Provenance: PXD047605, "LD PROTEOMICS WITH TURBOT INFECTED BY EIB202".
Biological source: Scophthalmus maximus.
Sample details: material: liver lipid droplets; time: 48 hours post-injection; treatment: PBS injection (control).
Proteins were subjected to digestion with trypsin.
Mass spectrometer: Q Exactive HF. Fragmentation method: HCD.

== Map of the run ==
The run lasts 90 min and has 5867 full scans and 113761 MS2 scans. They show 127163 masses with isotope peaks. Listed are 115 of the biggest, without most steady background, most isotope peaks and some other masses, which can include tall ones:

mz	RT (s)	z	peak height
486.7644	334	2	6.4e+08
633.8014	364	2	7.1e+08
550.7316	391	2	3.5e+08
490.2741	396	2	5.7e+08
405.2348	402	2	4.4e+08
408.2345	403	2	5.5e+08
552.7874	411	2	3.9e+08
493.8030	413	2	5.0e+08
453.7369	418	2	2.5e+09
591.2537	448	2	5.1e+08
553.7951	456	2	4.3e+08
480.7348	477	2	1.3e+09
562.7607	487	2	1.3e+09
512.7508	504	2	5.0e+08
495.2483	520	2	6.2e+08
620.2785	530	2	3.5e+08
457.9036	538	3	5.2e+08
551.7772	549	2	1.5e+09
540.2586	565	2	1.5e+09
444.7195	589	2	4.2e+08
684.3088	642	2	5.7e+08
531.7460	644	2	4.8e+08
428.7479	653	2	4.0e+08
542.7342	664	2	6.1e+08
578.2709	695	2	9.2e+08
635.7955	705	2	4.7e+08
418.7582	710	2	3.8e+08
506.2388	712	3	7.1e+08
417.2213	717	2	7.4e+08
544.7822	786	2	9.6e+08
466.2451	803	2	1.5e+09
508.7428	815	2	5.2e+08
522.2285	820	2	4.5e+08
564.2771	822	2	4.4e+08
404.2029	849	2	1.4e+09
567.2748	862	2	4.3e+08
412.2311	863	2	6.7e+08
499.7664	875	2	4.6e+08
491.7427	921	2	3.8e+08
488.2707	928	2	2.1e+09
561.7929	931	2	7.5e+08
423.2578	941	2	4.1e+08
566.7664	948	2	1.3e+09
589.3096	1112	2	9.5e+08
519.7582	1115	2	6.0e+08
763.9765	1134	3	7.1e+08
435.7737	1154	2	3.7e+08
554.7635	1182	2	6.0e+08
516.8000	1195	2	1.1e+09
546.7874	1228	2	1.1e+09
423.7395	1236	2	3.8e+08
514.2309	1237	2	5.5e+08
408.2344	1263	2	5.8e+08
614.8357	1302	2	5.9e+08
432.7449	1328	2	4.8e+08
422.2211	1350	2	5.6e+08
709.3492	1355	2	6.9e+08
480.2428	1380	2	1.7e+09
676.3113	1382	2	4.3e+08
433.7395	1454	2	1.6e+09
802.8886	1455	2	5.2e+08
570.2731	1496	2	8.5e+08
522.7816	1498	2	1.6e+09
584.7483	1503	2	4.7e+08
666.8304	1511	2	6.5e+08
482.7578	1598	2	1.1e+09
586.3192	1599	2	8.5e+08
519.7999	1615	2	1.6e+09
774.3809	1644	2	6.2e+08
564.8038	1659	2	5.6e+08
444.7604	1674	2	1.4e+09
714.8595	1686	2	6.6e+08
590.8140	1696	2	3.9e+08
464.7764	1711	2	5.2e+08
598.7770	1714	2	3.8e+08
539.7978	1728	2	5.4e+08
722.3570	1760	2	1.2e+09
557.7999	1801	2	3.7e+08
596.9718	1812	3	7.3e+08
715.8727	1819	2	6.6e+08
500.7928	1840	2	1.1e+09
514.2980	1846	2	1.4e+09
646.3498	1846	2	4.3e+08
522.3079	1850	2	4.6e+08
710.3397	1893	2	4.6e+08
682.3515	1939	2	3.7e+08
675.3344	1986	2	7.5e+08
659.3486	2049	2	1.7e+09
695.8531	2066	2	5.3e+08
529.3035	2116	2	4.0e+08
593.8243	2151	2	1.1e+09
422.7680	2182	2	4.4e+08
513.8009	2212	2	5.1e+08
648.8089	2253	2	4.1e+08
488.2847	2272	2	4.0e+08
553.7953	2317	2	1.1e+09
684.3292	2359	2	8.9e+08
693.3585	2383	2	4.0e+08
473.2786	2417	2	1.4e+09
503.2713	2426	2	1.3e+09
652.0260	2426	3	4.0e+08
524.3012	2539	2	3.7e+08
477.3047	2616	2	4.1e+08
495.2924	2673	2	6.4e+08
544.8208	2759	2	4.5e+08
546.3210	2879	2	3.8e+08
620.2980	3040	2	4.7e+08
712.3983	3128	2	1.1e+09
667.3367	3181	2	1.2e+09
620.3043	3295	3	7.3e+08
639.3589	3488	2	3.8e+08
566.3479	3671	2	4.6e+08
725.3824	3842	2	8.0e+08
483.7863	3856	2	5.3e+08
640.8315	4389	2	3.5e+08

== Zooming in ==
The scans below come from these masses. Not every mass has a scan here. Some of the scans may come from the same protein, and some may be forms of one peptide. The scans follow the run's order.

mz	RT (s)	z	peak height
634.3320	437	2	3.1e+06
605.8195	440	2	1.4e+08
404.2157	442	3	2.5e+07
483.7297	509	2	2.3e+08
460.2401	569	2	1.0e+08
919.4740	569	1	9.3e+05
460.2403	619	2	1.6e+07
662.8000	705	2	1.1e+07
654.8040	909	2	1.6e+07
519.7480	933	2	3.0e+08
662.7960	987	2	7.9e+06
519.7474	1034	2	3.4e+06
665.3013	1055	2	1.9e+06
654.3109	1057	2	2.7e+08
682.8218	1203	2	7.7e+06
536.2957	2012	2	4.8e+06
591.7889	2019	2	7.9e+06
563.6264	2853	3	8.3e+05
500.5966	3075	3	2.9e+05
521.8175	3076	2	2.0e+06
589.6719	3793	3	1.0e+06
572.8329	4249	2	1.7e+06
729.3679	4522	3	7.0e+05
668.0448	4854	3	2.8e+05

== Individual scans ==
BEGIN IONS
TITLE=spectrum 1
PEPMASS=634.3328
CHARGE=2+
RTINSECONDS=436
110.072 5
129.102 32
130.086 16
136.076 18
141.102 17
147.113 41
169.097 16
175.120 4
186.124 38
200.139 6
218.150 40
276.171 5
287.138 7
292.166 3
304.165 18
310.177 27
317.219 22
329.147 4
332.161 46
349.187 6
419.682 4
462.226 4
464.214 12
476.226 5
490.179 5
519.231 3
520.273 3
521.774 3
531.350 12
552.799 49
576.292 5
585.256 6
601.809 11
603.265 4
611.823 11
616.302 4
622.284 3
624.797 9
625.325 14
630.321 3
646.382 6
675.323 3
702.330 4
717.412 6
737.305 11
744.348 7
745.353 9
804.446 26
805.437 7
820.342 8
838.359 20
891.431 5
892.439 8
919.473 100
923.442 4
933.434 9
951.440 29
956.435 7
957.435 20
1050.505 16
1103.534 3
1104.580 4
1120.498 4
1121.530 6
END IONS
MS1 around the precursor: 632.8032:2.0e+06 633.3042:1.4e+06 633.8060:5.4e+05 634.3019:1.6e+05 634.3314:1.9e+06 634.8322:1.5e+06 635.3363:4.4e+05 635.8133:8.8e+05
Match: YK[Carbamidomethyl]DSADTIVAK (high, 85%)
Fragment annotation: 919.473 y9, 552.799 y10++, 332.161 b2-NH3, 147.113 y1, 218.150 y2, 129.102 y1-H2O, 951.440 b8, 804.446 y8, 317.219 y3, 838.359 b7, 136.076 immonium Y, 130.086 y1-NH3, 1050.505 b9, 625.325 p-H2O++, 464.214 b3, 531.350 y5, 737.305 b6, 933.434 b8-H2O, 820.342 b7-H2O, 717.412 y7, 349.187 b2, 646.382 y6, 200.139 y2-H2O, 476.226 b8++, 1104.580 y10, 923.442 a8, 419.682 b7++, 622.284 b5, 1103.534 b10-H2O

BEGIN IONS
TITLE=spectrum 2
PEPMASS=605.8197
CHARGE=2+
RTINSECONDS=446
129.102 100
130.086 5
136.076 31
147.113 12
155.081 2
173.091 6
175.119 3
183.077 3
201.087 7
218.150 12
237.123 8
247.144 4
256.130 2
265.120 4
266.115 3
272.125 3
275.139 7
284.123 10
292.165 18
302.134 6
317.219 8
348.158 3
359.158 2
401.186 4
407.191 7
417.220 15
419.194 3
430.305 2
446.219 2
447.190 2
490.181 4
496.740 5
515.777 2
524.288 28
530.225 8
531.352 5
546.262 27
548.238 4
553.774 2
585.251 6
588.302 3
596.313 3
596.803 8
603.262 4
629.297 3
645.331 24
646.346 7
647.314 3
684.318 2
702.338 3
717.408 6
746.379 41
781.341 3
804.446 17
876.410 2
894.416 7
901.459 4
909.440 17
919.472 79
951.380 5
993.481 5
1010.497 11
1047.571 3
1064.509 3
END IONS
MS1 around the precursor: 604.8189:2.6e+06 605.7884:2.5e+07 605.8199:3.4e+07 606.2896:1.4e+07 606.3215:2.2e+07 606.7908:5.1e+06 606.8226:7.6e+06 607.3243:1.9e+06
Compared with scan 1, this peptide measures about 57.03 Da lighter. Shared peaks include that scan's y1, y2, y3, y5, y7, y8 and y9. Moved by the same mass: scan 1's b2 to 292.165, b3 to 407.191, b7 to 781.341, b8 to 894.416, b9 to 993.481.
Match: YKDSADTIVAK (very high, 99%)
Fragment annotation: 129.102 y1-H2O, 919.472 y9, 136.076 immonium Y, 524.288 y10++, 292.165 b2, 804.446 y8, 147.113 y1, 218.150 y2, 317.219 y3, 407.191 b3, 894.416 b8, 275.139 b2-NH3, 717.408 y7, 531.352 y5, 130.086 y1-NH3, 993.481 b9, 901.459 y9-H2O, 548.238 b5-NH3, 1047.571 y10, 1064.509 b10, 781.341 b7, 515.777 y10-NH3++, 430.305 y4, 876.410 b8-H2O
Probably co-isolated: EATYTVEGGQR, charge 2, m/z 605.79; its peaks: 175.119 y1, 201.087 b2, 302.134 b3, 417.220 y4, 546.262 y5, 645.331 y6, 746.379 y7, 909.440 y8

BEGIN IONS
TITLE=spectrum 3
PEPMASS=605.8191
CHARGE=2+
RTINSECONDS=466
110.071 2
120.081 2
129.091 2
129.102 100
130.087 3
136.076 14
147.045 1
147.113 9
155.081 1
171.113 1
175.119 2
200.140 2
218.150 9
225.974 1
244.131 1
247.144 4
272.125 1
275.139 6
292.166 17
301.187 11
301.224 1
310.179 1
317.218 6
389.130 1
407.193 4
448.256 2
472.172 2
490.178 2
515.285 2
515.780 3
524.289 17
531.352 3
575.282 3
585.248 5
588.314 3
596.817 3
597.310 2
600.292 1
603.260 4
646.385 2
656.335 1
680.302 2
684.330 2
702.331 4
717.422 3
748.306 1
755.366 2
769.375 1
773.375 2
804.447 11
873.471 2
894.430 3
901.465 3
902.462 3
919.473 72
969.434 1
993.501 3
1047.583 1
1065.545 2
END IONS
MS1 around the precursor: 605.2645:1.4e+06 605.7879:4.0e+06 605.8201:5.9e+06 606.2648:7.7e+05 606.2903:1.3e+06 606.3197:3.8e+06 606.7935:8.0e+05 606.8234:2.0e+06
Same precursor as scan 2 and at about the same time. The peaks in common include scan 2's y2, y3, y5, y7, y8, y9, y10 and y10++.
Match: YKDSADTIVAK (very high, 99%)
Fragment annotation: 129.102 y1-H2O, 919.473 y9, 524.289 y10++, 292.166 b2, 136.076 immonium Y, 804.447 y8, 147.113 y1, 218.150 y2, 317.218 y3, 275.139 b2-NH3, 407.193 b3, 894.430 b8, 717.422 y7, 531.352 y5, 993.501 b9, 515.780 y10-NH3++, 902.462 y9-NH3, 596.817 p-H2O++, 901.465 y9-H2O, 130.087 y1-NH3, 200.140 y2-H2O, 646.385 y6, 680.302 b6, 597.310 p-NH3++, 515.285 y10-H2O++, 389.130 int DSAD, 1047.583 y10, 244.131 int KD, 171.113 int VA

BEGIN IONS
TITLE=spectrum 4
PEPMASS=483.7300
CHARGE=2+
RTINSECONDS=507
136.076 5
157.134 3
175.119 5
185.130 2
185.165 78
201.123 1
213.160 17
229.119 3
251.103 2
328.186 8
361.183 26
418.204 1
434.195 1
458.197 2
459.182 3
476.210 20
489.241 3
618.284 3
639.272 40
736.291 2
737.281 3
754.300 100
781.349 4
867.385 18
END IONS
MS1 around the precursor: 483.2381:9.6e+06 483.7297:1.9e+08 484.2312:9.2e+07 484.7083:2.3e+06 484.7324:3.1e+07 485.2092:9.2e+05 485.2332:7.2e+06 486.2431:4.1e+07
Match: VIDYN[Deamidated]GER (very high, 99%)
Fragment annotation: 754.300 y6, 185.165 a2, 639.272 y5, 361.183 y3, 476.210 y4, 867.385 y7, 213.160 b2, 328.186 b3, 175.119 y1, 136.076 immonium Y, 459.182 y4-NH3, 229.119 int ID, 736.291 y6-H2O, 458.197 y4-H2O, 201.123 int ID-CO, 434.195 y7++

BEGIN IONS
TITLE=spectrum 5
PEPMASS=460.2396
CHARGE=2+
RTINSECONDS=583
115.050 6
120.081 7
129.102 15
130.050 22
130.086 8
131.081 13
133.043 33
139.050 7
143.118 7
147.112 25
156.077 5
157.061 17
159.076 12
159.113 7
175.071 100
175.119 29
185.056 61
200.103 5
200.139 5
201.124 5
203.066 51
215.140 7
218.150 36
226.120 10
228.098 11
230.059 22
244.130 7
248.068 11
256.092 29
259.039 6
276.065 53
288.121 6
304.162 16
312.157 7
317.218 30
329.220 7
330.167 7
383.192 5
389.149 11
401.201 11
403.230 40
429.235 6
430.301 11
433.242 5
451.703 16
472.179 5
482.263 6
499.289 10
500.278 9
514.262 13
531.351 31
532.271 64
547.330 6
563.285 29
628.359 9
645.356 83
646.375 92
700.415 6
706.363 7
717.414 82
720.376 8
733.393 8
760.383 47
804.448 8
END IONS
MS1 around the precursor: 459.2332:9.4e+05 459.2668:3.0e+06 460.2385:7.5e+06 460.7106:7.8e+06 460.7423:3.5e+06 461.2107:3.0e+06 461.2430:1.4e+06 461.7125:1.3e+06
Relative to scan 3, this peptide measures about 291.16 Da lighter. Shared peaks include that scan's y1, y2, y3, y5, y6, y7 and y8.
Match: DSADTIVAK (very high, 99%)
Fragment annotation: 175.071 a2, 646.375 y6, 717.414 y7, 185.056 b2-H2O, 203.066 b2, 218.150 y2, 531.351 y5, 317.218 y3, 256.092 b3-H2O, 147.112 y1, 129.102 y1-H2O, 131.081 int SA-CO, 159.076 int SA, 430.301 y4, 401.201 int ADTI, 130.086 y1-NH3, 804.448 y8, 215.140 int TI, 330.167 int DTI, 312.157 int DTI-H2O, 288.121 int ADT, 429.235 int DTIV, 201.124 y2-NH3, 200.139 y2-H2O

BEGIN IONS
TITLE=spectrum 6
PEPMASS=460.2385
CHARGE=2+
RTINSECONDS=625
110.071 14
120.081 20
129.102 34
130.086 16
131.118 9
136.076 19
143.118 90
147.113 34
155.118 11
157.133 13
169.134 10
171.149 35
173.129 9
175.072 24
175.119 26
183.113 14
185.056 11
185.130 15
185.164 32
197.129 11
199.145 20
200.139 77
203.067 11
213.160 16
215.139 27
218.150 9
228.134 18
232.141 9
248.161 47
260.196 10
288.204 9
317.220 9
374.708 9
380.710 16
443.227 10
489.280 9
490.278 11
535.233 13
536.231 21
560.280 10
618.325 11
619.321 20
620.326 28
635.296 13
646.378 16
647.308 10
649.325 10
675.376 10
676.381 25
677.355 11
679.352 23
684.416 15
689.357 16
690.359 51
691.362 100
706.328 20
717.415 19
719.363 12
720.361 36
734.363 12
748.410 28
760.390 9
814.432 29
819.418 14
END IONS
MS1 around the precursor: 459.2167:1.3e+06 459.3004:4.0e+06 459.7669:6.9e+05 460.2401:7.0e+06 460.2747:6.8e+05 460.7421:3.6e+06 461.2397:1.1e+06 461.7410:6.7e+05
Same precursor as scan 5. Recurring here: that scan's b2, y1, y2, y3, y6 and y7.
Match: DSADTIVAK (high, 90%)
Fragment annotation: 200.139 y2-H2O, 129.102 y1-H2O, 147.113 y1, 175.072 a2, 717.415 y7, 646.378 y6, 130.086 y1-NH3, 185.056 b2-H2O, 203.067 b2, 218.150 y2, 317.220 y3

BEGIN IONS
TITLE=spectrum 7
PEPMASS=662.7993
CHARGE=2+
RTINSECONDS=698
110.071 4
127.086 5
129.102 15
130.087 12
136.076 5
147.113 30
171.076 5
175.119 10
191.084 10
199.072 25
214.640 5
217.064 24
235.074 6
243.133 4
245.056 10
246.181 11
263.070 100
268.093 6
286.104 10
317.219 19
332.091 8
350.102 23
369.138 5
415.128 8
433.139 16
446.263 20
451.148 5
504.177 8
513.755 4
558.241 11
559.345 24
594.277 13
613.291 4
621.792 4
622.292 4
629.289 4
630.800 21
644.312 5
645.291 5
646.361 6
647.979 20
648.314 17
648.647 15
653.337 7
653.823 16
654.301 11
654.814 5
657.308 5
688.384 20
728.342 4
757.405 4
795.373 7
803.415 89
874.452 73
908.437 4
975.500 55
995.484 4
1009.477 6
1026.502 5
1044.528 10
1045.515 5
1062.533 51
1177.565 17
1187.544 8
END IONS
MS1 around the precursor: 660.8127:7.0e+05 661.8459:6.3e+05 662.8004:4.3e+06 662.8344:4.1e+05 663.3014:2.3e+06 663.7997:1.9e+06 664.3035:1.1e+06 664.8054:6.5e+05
Match: M[Oxidation]DSTAN[Deamidated]EIEAVK (very high, 99%)
Fragment annotation: 263.070 b2, 803.415 y7, 874.452 y8, 975.500 y9, 1062.533 y10, 147.113 y1, 199.072 b2-CH4SO, 559.345 y5, 350.102 b3, 630.800 p-CH4SO++, 688.384 y6, 446.263 y4, 317.219 y3, 1177.565 y11, 433.139 b4-H2O, 129.102 y1-H2O, 130.087 y1-NH3, 246.181 y2, 245.056 b2-H2O, 1044.528 y10-H2O, 286.104 b3-CH4SO, 504.177 b5-H2O, 332.091 b3-H2O, 235.074 a2, 1045.515 y10-NH3, 451.148 b4, 243.133 int EI

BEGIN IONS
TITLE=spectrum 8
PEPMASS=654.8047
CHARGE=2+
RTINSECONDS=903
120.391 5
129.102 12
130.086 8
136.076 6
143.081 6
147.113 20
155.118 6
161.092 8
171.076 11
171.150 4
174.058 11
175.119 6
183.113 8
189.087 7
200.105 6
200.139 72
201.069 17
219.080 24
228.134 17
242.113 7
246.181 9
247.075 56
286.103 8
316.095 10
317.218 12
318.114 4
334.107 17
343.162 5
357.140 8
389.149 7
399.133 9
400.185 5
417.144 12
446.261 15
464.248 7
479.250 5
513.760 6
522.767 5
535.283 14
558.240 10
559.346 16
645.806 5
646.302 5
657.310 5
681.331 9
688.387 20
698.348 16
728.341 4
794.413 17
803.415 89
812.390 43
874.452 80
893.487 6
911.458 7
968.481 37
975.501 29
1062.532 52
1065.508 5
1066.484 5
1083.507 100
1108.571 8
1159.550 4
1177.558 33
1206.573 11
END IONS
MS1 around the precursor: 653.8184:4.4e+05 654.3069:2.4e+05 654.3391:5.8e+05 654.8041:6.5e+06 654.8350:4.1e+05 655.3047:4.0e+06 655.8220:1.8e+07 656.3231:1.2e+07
Against scan 7, the neutral mass is about 15.99 Da lighter. The peaks in common include scan 7's y4, y5, y6, y7, y8, y9, y10 and y11. Moved by the same mass: scan 7's b2 to 247.075, b3 to 334.107.
Match: MDSTAN[Deamidated]EIEAVK (very high, 99%)
Fragment annotation: 803.415 y7, 874.452 y8, 247.075 b2, 1062.532 y10, 1177.558 y11, 975.501 y9, 219.080 a2, 147.113 y1, 688.387 y6, 334.107 b3, 559.346 y5, 446.261 y4, 317.218 y3, 417.144 b4-H2O, 129.102 y1-H2O, 171.076 int ST-H2O, 316.095 b3-H2O, 246.181 y2, 161.092 int ST-CO, 130.086 y1-NH3, 189.087 int ST, 522.767 y10-H2O++, 479.250 y9-H2O++, 1159.550 y11-H2O

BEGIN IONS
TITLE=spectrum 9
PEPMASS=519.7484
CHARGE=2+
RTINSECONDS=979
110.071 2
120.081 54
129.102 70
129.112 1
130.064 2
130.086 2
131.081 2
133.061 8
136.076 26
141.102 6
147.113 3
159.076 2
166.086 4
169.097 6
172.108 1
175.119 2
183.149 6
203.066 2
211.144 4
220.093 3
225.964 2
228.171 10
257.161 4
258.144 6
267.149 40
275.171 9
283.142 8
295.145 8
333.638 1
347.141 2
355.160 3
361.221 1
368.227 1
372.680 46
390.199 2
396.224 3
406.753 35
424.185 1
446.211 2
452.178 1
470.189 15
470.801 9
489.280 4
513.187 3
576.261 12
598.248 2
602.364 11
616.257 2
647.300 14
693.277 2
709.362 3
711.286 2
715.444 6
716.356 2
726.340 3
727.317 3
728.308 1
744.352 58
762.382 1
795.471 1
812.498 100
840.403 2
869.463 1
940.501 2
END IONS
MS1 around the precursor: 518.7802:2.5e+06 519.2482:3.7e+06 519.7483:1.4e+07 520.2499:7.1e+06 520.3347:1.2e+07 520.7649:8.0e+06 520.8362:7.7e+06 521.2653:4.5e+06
Match: FFPAGEDQK (very high, 99%)
Fragment annotation: 129.102 y1-H2O, 744.352 y7, 120.081 immonium F, 372.680 y7++, 267.149 a2, 470.189 int PAGED, 647.300 y6, 576.261 y5, 275.171 y2, 295.145 b2, 141.102 int PA-CO, 169.097 int PA, 258.144 y2-NH3, 257.161 y2-H2O, 727.317 y7-NH3, 726.340 y7-H2O, 355.160 int PAGE, 147.113 y1, 598.248 int PAGEDQ, 390.199 y3, 446.211 y8++, 130.086 y1-NH3

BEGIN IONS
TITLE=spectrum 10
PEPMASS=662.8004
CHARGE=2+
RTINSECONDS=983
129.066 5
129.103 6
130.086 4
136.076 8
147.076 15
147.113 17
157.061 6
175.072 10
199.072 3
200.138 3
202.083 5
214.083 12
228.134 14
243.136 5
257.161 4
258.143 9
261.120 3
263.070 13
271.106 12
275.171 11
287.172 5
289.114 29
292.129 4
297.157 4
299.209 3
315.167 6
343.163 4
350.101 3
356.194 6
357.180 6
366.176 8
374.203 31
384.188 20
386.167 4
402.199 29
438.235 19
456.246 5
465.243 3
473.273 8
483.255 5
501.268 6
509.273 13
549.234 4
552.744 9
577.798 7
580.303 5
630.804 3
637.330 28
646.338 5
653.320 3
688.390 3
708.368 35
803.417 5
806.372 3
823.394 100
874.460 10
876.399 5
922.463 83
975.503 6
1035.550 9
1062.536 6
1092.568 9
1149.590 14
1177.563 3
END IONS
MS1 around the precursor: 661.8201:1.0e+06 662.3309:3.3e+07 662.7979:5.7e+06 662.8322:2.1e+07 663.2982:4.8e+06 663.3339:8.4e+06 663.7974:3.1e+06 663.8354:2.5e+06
The same precursor as scan 7, but 5 min later. Shared peaks include that scan's b3, y1, y6, y7, y8, y9, y10 and y11.
Match: M[Oxidation]DSTAN[Deamidated]EIEAVK (high, 90%)
Fragment annotation: 147.113 y1, 263.070 b2, 874.460 y8, 1062.536 y10, 975.503 y9, 129.103 y1-H2O, 803.417 y7, 130.086 y1-NH3, 299.209 y3-H2O, 350.101 b3, 199.072 b2-CH4SO, 1177.563 y11, 688.390 y6, 630.804 p-CH4SO++

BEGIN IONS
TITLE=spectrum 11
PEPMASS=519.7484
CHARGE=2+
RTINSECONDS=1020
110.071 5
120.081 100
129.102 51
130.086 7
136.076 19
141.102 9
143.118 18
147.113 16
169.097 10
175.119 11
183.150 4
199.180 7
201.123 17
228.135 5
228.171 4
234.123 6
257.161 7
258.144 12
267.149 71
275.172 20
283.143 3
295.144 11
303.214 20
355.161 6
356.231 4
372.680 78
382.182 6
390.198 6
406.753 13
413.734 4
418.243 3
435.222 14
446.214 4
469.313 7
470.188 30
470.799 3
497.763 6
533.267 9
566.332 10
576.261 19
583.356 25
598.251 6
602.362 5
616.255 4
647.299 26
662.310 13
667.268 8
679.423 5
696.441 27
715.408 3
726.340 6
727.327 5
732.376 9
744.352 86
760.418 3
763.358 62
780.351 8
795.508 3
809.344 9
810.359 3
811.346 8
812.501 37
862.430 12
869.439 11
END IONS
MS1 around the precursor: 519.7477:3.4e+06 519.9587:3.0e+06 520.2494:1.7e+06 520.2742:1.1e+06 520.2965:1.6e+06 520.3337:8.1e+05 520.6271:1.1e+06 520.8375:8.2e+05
The same precursor as scan 9. Recurring here: scan 9's y1, y2, y3, y5, y6, y7, y7++ and y8++.
Match: FFPAGEDQK (very high, 99%)
Fragment annotation: 120.081 immonium F, 744.352 y7, 372.680 y7++, 267.149 a2, 129.102 y1-H2O, 470.188 int PAGED, 647.299 y6, 275.172 y2, 576.261 y5, 147.113 y1, 258.144 y2-NH3, 295.144 b2, 169.097 int PA, 141.102 int PA-CO, 257.161 y2-H2O, 130.086 y1-NH3, 726.340 y7-H2O, 355.161 int PAGE, 390.198 y3, 598.251 int PAGEDQ, 727.327 y7-NH3, 446.214 y8++
Probably co-isolated: KGVAINLVTEDDKR, charge 3, m/z 519.96; its peaks: 175.119 y1, 303.214 y2, 356.231 b4, 418.243 y3, 469.313 b5, 533.267 y4, 583.356 b6, 662.310 y5, 696.441 b7, 763.358 y6, 795.508 b8, 862.430 y7

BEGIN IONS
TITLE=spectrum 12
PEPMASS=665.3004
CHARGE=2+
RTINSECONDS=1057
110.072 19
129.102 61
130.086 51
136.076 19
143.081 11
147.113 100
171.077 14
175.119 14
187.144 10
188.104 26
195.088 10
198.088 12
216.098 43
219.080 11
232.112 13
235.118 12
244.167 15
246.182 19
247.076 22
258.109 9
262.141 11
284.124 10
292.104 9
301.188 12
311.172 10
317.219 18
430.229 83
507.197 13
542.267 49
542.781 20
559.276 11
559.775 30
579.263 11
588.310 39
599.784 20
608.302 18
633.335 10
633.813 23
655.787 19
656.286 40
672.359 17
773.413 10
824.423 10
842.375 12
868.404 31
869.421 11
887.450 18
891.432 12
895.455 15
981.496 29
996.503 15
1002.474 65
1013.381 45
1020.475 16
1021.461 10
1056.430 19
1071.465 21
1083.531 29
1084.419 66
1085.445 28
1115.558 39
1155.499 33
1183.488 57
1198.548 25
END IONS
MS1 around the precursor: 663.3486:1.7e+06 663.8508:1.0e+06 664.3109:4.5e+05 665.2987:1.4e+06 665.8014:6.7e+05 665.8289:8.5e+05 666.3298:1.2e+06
Compared with scan 8, this peptide measures about 20.99 Da heavier. The peaks in common include scan 8's b2, y1, y2 and y3. Moved by the same mass: that scan's y7 to 824.423, y8 to 895.455, y9 to 996.503, y10 to 1083.531, y11 to 1198.548.
Match: MDSTANEIEAVK plus a sodium ion in place of a proton (+21.982 Da), site not determined (high, 90%)
Fragment annotation: 147.113 y1, 1084.419 b10, 129.102 y1-H2O, 1183.488 b11, 130.086 y1-NH3, 542.267 y10++, 1013.381 b9, 656.286 p-H2O++, 1155.499 a11, 1083.531 y10, 1198.548 y11, 247.076 b2, 599.784 y11++, 246.182 y2, 1056.430 a10, 317.219 y3, 996.503 y9, 895.455 y8, 219.080 a2, 824.423 y7

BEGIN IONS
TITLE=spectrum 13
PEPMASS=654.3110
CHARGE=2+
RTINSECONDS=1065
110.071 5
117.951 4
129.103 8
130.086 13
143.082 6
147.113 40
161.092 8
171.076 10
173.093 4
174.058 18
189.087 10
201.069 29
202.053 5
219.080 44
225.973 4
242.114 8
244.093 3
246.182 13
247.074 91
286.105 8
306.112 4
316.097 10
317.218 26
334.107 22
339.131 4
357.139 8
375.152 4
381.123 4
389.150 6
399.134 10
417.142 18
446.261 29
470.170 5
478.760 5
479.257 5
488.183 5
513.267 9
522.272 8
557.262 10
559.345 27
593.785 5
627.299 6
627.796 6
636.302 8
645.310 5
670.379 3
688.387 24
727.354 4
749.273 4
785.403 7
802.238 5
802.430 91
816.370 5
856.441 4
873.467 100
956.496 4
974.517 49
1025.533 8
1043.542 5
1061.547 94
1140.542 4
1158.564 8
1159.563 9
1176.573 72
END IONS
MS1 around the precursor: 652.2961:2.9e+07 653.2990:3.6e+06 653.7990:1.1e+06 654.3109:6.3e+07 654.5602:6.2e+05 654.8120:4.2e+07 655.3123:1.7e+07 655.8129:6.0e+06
Against scan 8, this peptide measures about 0.99 Da lighter. Recurring here: that scan's b2, b3, y1, y2, y3, y4, y5 and y6. Shifted by that mass: that scan's y7 to 802.430, y8 to 873.467, y9 to 974.517, y10 to 1061.547, y11 to 1176.573.
Match: MDSTANEIEAVK (very high, 99%)
Fragment annotation: 873.467 y8, 1061.547 y10, 247.074 b2, 802.430 y7, 1176.573 y11, 974.517 y9, 219.080 a2, 147.113 y1, 446.261 y4, 559.345 y5, 317.218 y3, 688.387 y6, 334.107 b3, 417.142 b4-H2O, 130.086 y1-NH3, 246.182 y2, 189.087 int ST, 171.076 int ST-H2O, 316.097 b3-H2O, 1159.563 y11-H2O iso1, 522.272 y10-H2O++, 161.092 int ST-CO, 129.103 y1-H2O, 1158.564 y11-H2O, 785.403 y7-NH3, 478.760 y9-H2O++, 645.310 p-H2O++, 1043.542 y10-H2O, 488.183 b5-H2O, 749.273 b7, 375.152 int DSTA, 856.441 y8-NH3, 956.496 y9-H2O, 173.093 int TA, 306.112 a3, 670.379 y6-H2O, 244.093 int NE

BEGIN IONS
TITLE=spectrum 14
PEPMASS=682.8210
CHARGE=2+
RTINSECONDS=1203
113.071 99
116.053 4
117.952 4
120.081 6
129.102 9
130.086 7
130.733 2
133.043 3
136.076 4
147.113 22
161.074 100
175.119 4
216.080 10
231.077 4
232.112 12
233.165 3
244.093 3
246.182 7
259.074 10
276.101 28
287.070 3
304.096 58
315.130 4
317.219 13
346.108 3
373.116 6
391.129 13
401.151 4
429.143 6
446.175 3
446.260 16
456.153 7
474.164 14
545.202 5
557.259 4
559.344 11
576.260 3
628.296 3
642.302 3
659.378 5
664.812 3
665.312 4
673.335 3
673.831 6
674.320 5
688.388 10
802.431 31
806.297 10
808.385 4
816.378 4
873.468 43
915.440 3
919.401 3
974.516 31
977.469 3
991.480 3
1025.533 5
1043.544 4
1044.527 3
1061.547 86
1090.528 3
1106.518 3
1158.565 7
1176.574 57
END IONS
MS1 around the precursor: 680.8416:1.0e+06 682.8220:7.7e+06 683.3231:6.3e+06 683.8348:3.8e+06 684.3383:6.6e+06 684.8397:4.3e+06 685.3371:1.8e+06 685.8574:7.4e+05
Compared with scan 13, the neutral mass is about 57.02 Da heavier. Shared peaks include that scan's y4, y5, y6, y7, y8, y9, y10 and y11. Moved by the same mass: scan 13's b2 to 304.096, b3 to 391.129, b7 to 806.297.
Match: [Carbamidomethyl]-MDSTANEIEAVK (high, 85%) / M[Carbamidomethyl]DSTANEIEAVK (very low, 5%)
These differ only in where the modification sits.
Fragment annotation for the leading candidate: 161.074 a1, 1061.547 y10, 304.096 b2, 1176.574 y11, 873.468 y8, 802.431 y7, 974.516 y9, 276.101 a2, 147.113 y1, 446.260 y4, 474.164 b4-H2O, 317.219 y3, 391.129 b3, 559.344 y5, 806.297 b7, 688.388 y6, 129.102 y1-H2O, 246.182 y2, 130.086 y1-NH3, 1158.565 y11-H2O, 373.116 b3-H2O, 545.202 b5-H2O, 1043.544 y10-H2O, 315.130 int ANE, 1044.527 y10-NH3, 244.093 int NE

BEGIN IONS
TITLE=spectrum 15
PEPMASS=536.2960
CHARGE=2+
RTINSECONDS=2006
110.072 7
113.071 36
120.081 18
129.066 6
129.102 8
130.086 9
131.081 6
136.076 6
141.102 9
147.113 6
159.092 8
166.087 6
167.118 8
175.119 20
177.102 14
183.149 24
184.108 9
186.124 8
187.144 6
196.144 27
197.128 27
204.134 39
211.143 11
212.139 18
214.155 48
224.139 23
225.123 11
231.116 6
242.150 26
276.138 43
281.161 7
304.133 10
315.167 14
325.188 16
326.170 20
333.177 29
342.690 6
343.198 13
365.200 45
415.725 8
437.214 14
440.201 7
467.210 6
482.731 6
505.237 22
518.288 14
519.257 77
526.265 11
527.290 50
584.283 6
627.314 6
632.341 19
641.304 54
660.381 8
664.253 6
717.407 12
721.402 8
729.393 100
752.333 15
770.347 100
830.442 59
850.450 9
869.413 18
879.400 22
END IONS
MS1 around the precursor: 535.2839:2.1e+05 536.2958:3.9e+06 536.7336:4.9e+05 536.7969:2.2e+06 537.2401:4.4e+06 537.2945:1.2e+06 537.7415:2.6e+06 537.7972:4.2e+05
Match: QLTPIWE[Carbamidomethyl]K (low, 60%) / QLTPIWEK[Carbamidomethyl] (very low, 15%)
These differ only in where the modification sits.
Fragment annotation for the leading candidate: 729.393 y5, 519.257 y3, 830.442 y6, 527.290 p-H2O++, 214.155 a2, 365.200 y5++, 333.177 y2, 242.150 b2, 183.149 int PI-CO, 224.139 b2-H2O, 326.170 b3-NH3, 632.341 y4, 325.188 b3-H2O, 315.167 y2-H2O, 343.198 b3, 225.123 b2-NH3, 211.143 int PI, 130.086 y1-NH3, 721.402 b6-H2O, 415.725 y6++, 159.092 immonium W, 129.102 y1-H2O, 147.113 y1

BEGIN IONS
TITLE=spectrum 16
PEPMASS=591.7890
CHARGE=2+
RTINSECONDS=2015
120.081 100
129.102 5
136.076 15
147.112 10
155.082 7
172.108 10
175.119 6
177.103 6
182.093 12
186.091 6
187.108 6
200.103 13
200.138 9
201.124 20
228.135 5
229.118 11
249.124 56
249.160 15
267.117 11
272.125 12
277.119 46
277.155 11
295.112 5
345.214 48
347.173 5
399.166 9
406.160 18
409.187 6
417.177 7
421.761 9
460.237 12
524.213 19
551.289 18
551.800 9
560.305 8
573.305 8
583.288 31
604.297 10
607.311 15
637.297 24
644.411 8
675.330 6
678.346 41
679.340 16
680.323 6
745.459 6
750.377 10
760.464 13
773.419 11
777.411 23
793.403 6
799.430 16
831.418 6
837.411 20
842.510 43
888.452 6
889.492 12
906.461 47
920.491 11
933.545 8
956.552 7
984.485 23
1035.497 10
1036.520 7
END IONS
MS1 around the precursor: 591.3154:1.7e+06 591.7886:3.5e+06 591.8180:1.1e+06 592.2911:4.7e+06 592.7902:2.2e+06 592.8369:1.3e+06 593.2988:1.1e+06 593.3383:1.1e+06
Match: FEEVAFDPTK (very high, 99%)
Fragment annotation: 120.081 immonium F, 249.124 a2, 345.214 y3, 906.461 y8, 277.119 b2, 678.346 y6, 777.411 y7, 201.124 int EV-CO, 406.160 b3, 607.311 y5, 460.237 y4, 229.118 int EV, 1035.497 y9, 147.112 y1, 888.452 y8-H2O, 129.102 y1-H2O

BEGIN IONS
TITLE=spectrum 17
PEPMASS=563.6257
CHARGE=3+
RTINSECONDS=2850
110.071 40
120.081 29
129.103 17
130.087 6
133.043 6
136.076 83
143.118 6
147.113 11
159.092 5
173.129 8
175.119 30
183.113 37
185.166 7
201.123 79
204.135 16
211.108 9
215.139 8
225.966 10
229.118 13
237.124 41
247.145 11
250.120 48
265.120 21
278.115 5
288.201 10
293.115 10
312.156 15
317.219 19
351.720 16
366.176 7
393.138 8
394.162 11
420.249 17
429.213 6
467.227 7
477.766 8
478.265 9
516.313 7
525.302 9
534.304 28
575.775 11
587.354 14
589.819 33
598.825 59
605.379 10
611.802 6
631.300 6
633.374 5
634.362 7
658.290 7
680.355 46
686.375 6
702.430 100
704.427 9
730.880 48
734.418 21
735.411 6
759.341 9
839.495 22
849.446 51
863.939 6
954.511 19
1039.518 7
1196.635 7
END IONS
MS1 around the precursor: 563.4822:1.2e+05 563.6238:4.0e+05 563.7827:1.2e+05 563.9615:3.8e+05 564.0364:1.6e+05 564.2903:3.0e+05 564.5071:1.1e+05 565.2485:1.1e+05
Match: EVTYELDHPGFIIR (very high, 99%)
Fragment annotation: 702.430 y6, 136.076 immonium Y, 201.123 a2, 598.825 y10++, 730.880 y12++, 680.355 y11++, 237.124 int TY-CO, 110.071 immonium H, 589.819 y10-H2O++, 175.119 y1, 120.081 immonium F, 534.304 y9++, 839.495 y7, 265.120 int TY, 954.511 y8, 420.249 y7++, 351.720 y6++, 312.156 b3-H2O, 229.118 b2, 394.162 int TYE, 605.379 y5, 288.201 y2, 293.115 int YE, 478.265 y8++ iso1, 211.108 b2-H2O, 525.302 y9-H2O++, 477.766 y8++, 1196.635 y10, 366.176 int LDH

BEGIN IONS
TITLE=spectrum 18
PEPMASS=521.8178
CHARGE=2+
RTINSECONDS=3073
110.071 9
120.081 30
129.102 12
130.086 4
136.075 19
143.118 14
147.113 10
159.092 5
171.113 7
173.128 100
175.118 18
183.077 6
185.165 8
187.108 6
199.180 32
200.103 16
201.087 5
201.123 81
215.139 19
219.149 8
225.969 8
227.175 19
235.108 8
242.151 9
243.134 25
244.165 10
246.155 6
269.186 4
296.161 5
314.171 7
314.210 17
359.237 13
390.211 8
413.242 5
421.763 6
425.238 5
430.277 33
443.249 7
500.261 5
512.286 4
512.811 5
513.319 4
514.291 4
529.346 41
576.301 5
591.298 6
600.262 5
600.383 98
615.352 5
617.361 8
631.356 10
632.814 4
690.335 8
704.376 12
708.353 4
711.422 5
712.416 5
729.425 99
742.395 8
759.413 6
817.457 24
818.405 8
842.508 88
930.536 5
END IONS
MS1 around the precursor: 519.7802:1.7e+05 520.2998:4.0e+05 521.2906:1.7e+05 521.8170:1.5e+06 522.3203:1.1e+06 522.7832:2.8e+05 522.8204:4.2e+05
Match: SLLEAVALAR (very high, 99%)
Fragment annotation: 173.128 a2, 729.425 y7, 600.383 y6, 842.508 y8, 201.123 b2, 529.346 y5, 430.277 y4, 199.180 int LL-CO, 243.134 int LE, 227.175 int LL, 215.139 int LE-CO, 175.118 y1, 314.210 b3, 143.118 int AV-CO, 359.237 y3, 242.151 int AVA, 443.249 b4, 171.113 int AV, 314.171 int LEA, 246.155 y2, 183.077 int EA-H2O, 421.763 y8++, 425.238 b4-H2O, 201.087 int EA, 512.811 p-H2O++, 711.422 y7-H2O, 413.242 y8-NH3++, 296.161 int LEA-H2O, 514.291 b5

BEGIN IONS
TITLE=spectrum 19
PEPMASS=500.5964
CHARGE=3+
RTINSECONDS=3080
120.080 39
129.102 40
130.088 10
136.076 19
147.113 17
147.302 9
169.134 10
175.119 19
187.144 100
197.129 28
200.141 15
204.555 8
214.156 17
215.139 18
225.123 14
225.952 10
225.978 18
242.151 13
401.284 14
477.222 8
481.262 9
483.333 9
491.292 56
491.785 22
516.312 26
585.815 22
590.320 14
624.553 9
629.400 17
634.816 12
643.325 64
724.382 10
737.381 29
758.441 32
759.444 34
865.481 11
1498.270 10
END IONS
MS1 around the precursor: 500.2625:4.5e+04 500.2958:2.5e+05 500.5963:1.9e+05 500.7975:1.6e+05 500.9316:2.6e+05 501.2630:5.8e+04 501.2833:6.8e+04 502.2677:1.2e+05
Match: TLDGFTKFLESGGK (very high, 99%)
Fragment annotation: 187.144 a2, 643.325 y12++, 129.102 y1-H2O, 120.080 immonium F, 737.381 y7, 197.129 b2-H2O, 585.815 y11++, 215.139 b2, 147.113 y1, 590.320 y6, 634.816 y12-NH3++, 865.481 y8, 130.088 y1-NH3, 477.222 y5

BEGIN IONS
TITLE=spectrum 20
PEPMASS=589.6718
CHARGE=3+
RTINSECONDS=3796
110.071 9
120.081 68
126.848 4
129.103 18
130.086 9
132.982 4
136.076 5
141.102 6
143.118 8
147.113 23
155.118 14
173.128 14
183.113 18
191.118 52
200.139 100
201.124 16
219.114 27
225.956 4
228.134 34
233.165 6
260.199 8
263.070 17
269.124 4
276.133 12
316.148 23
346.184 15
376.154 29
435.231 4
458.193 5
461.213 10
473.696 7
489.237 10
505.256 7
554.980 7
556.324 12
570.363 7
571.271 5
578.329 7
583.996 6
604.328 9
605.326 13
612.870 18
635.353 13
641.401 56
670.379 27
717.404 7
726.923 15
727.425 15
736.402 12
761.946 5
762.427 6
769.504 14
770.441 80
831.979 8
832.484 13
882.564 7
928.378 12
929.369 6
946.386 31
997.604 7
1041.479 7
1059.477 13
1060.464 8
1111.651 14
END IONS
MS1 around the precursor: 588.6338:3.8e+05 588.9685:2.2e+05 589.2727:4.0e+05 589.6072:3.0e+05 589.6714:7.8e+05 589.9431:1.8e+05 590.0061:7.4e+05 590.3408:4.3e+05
Match: NLSLDINDLKPGNLLK (very high, 99%)
Fragment annotation: 200.139 a2, 770.441 y14++, 641.401 y6, 228.134 b2, 670.379 y12++, 147.113 y1, 316.148 int SLD, 183.113 int LS-H2O, 129.103 y1-H2O, 612.870 y11++, 201.124 int LS, 727.425 y13++ iso1, 726.923 y13++, 173.128 int LS-CO, 1111.651 y10, 769.504 y7, 556.324 y10++, 130.086 y1-NH3, 260.199 y2, 997.604 y9, 882.564 y8, 583.996 p-NH3+++, 269.124 int PGN

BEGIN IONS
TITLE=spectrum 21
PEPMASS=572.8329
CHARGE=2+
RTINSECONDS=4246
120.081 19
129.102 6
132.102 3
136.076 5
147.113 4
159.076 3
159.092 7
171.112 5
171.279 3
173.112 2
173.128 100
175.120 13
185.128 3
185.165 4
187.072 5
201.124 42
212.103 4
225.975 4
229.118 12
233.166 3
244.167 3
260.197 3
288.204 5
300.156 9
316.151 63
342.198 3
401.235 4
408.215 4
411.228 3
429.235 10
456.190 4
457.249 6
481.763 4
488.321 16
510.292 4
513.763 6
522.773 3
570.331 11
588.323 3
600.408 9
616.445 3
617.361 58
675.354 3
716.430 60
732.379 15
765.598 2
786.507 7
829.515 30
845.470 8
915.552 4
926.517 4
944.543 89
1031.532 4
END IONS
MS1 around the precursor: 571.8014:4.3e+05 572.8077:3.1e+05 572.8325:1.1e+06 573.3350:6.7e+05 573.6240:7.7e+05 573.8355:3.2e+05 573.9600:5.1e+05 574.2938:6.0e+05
Match: SLDLVESLLR (very high, 99%)
Fragment annotation: 173.128 a2, 944.543 y8, 316.151 b3, 716.430 y6, 617.361 y5, 201.124 b2, 829.515 y7, 488.321 y4, 175.120 y1, 229.118 int LD, 429.235 b4, 288.204 y2, 510.292 b5-H2O, 411.228 b4-H2O

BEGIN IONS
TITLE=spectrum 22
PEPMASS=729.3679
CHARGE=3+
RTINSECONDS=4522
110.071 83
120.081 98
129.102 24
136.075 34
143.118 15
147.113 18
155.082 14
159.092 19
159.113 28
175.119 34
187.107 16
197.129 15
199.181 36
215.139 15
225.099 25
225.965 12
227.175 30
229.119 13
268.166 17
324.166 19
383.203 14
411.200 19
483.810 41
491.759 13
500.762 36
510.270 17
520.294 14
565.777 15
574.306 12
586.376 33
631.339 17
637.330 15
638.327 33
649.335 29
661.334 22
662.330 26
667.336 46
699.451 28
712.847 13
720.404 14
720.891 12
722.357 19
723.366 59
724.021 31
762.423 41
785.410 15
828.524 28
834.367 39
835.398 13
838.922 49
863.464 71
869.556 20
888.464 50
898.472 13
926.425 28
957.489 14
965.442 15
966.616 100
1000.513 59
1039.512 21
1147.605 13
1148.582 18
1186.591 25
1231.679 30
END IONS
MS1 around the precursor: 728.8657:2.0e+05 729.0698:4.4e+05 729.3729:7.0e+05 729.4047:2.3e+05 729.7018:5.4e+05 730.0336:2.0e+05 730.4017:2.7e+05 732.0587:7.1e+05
Match: SVSHVTEADLFHTIETLMR (very high, 99%)
Fragment annotation: 120.081 immonium F, 110.071 immonium H, 863.464 y7, 1000.513 y8, 723.366 p-H2O+++, 888.464 y15++, 838.922 y14++, 667.336 y17+++, 762.423 y6, 500.762 y8++, 175.119 y1, 638.327 y16+++, 649.335 y5, 159.113 a2, 926.425 b9, 662.330 b12++, 1186.591 b11, 225.099 int SH, 1039.512 b10, 722.357 b7-H2O, 411.200 b4, 324.166 int VSH, 510.270 b5, 187.107 b2, 215.139 int TI, 565.777 y9-NH3++, 197.129 int TI-H2O, 383.203 a4, 520.294 y4, 229.119 int DL, 491.759 y8-H2O++, 1147.605 y9, 712.847 b13++, 574.306 y9++

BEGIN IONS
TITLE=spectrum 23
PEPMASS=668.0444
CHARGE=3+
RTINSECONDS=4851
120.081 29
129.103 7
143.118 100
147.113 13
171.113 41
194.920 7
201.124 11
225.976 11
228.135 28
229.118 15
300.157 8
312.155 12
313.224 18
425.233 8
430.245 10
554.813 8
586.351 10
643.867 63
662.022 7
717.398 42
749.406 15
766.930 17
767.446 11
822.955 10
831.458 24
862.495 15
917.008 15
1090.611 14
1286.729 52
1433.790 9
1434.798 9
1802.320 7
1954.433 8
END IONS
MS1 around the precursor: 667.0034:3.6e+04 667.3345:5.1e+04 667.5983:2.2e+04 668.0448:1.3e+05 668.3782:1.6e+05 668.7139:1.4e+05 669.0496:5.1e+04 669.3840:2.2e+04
Match: GLGIEVFPVDLIYRPWK (very high, 99%)
Fragment annotation: 143.118 a2, 643.867 y10++, 1286.729 y10, 717.398 y11++, 171.113 b2, 120.081 immonium F, 228.135 b3, 831.458 y13++, 766.930 y12++, 229.118 int EV, 749.406 y5, 862.495 y6, 1090.611 y8, 147.113 y1, 312.155 int PVD, 201.124 int EV-CO, 586.351 y4, 822.955 y13-NH3++, 430.245 y3, 1434.798 y11 iso1, 1433.790 y11, 300.157 int GIE, 129.103 y1-H2O

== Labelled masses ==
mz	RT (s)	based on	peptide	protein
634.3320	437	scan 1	YK[Carbamidomethyl]DSADTIVAK	Protein disulfide-isomerase (A0A6A4T1H6)
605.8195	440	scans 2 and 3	YKDSADTIVAK	Protein disulfide-isomerase (A0A6A4T1H6)
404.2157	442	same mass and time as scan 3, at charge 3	YKDSADTIVAK	Protein disulfide-isomerase (A0A6A4T1H6)
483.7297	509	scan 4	VIDYN[Deamidated]GER	Protein disulfide-isomerase (A0A6A4T1H6)
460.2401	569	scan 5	DSADTIVAK	Protein disulfide-isomerase (A0A6A4T1H6)
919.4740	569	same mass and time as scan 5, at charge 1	DSADTIVAK	Protein disulfide-isomerase (A0A6A4T1H6)
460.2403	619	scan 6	DSADTIVAK	Protein disulfide-isomerase (A0A6A4T1H6)
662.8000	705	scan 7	M[Oxidation]DSTAN[Deamidated]EIEAVK	Protein disulfide-isomerase (A0A6A4T1H6)
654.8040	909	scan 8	MDSTAN[Deamidated]EIEAVK	Protein disulfide-isomerase (A0A6A4T1H6)
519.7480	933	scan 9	FFPAGEDQK	Protein disulfide-isomerase (A0A6A4T1H6)
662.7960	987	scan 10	M[Oxidation]DSTAN[Deamidated]EIEAVK	Protein disulfide-isomerase (A0A6A4T1H6)
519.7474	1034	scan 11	FFPAGEDQK	Protein disulfide-isomerase (A0A6A4T1H6)
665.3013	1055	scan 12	MDSTANEIEAVK with a sodium ion in place of a proton (+21.982 Da) (unlocalised)	Protein disulfide-isomerase (A0A6A4T1H6)
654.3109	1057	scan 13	MDSTANEIEAVK	Protein disulfide-isomerase (A0A6A4T1H6)
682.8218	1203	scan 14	[Carbamidomethyl]-MDSTANEIEAVK (site uncertain)	Protein disulfide-isomerase (A0A6A4T1H6)
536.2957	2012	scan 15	QLTPIWE[Carbamidomethyl]K (uncertain)	Protein disulfide-isomerase (A0A6A4T1H6), if the peptide is right
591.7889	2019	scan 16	FEEVAFDPTK	Protein disulfide-isomerase (A0A6A4T1H6)
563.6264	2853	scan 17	EVTYELDHPGFIIR	CCR4-NOT transcription complex subunit 1 (A0A6A4TAP8)
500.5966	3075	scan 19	TLDGFTKFLESGGK	Protein disulfide-isomerase (A0A6A4T1H6)
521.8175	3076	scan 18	SLLEAVALAR	CCR4-NOT transcription complex subunit 1 (A0A6A4TAP8)
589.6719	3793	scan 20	NLSLDINDLKPGNLLK	CCR4-NOT transcription complex subunit 1 (A0A6A4TAP8)
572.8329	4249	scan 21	SLDLVESLLR	CCR4-NOT transcription complex subunit 1 (A0A6A4TAP8)
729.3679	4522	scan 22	SVSHVTEADLFHTIETLMR	CCR4-NOT transcription complex subunit 1 (A0A6A4TAP8)
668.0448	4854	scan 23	GLGIEVFPVDLIYRPWK	CCR4-NOT transcription complex subunit 1 (A0A6A4TAP8)

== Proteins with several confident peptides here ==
- Scans 1, 2, 3, 4, 5, 6, 7, 8, 9, 10, 11, 12, 13, 14, 16 and 19: 7 peptides of Protein disulfide-isomerase (F2P81_010754, A0A6A4T1H6). These scans cover residues 375-384, 412-434 and 443-473 of its 693 residues. Scan 15 may belong here too.
- Scans 17, 18, 20, 21, 22 and 23: 6 peptides of CCR4-NOT transcription complex subunit 1 (F2P81_007386, A0A6A4TAP8). These scans cover residues 356-369, 384-400, 450-459, 1522-1537, 1877-1886 and 2011-2029 of its 2612 residues.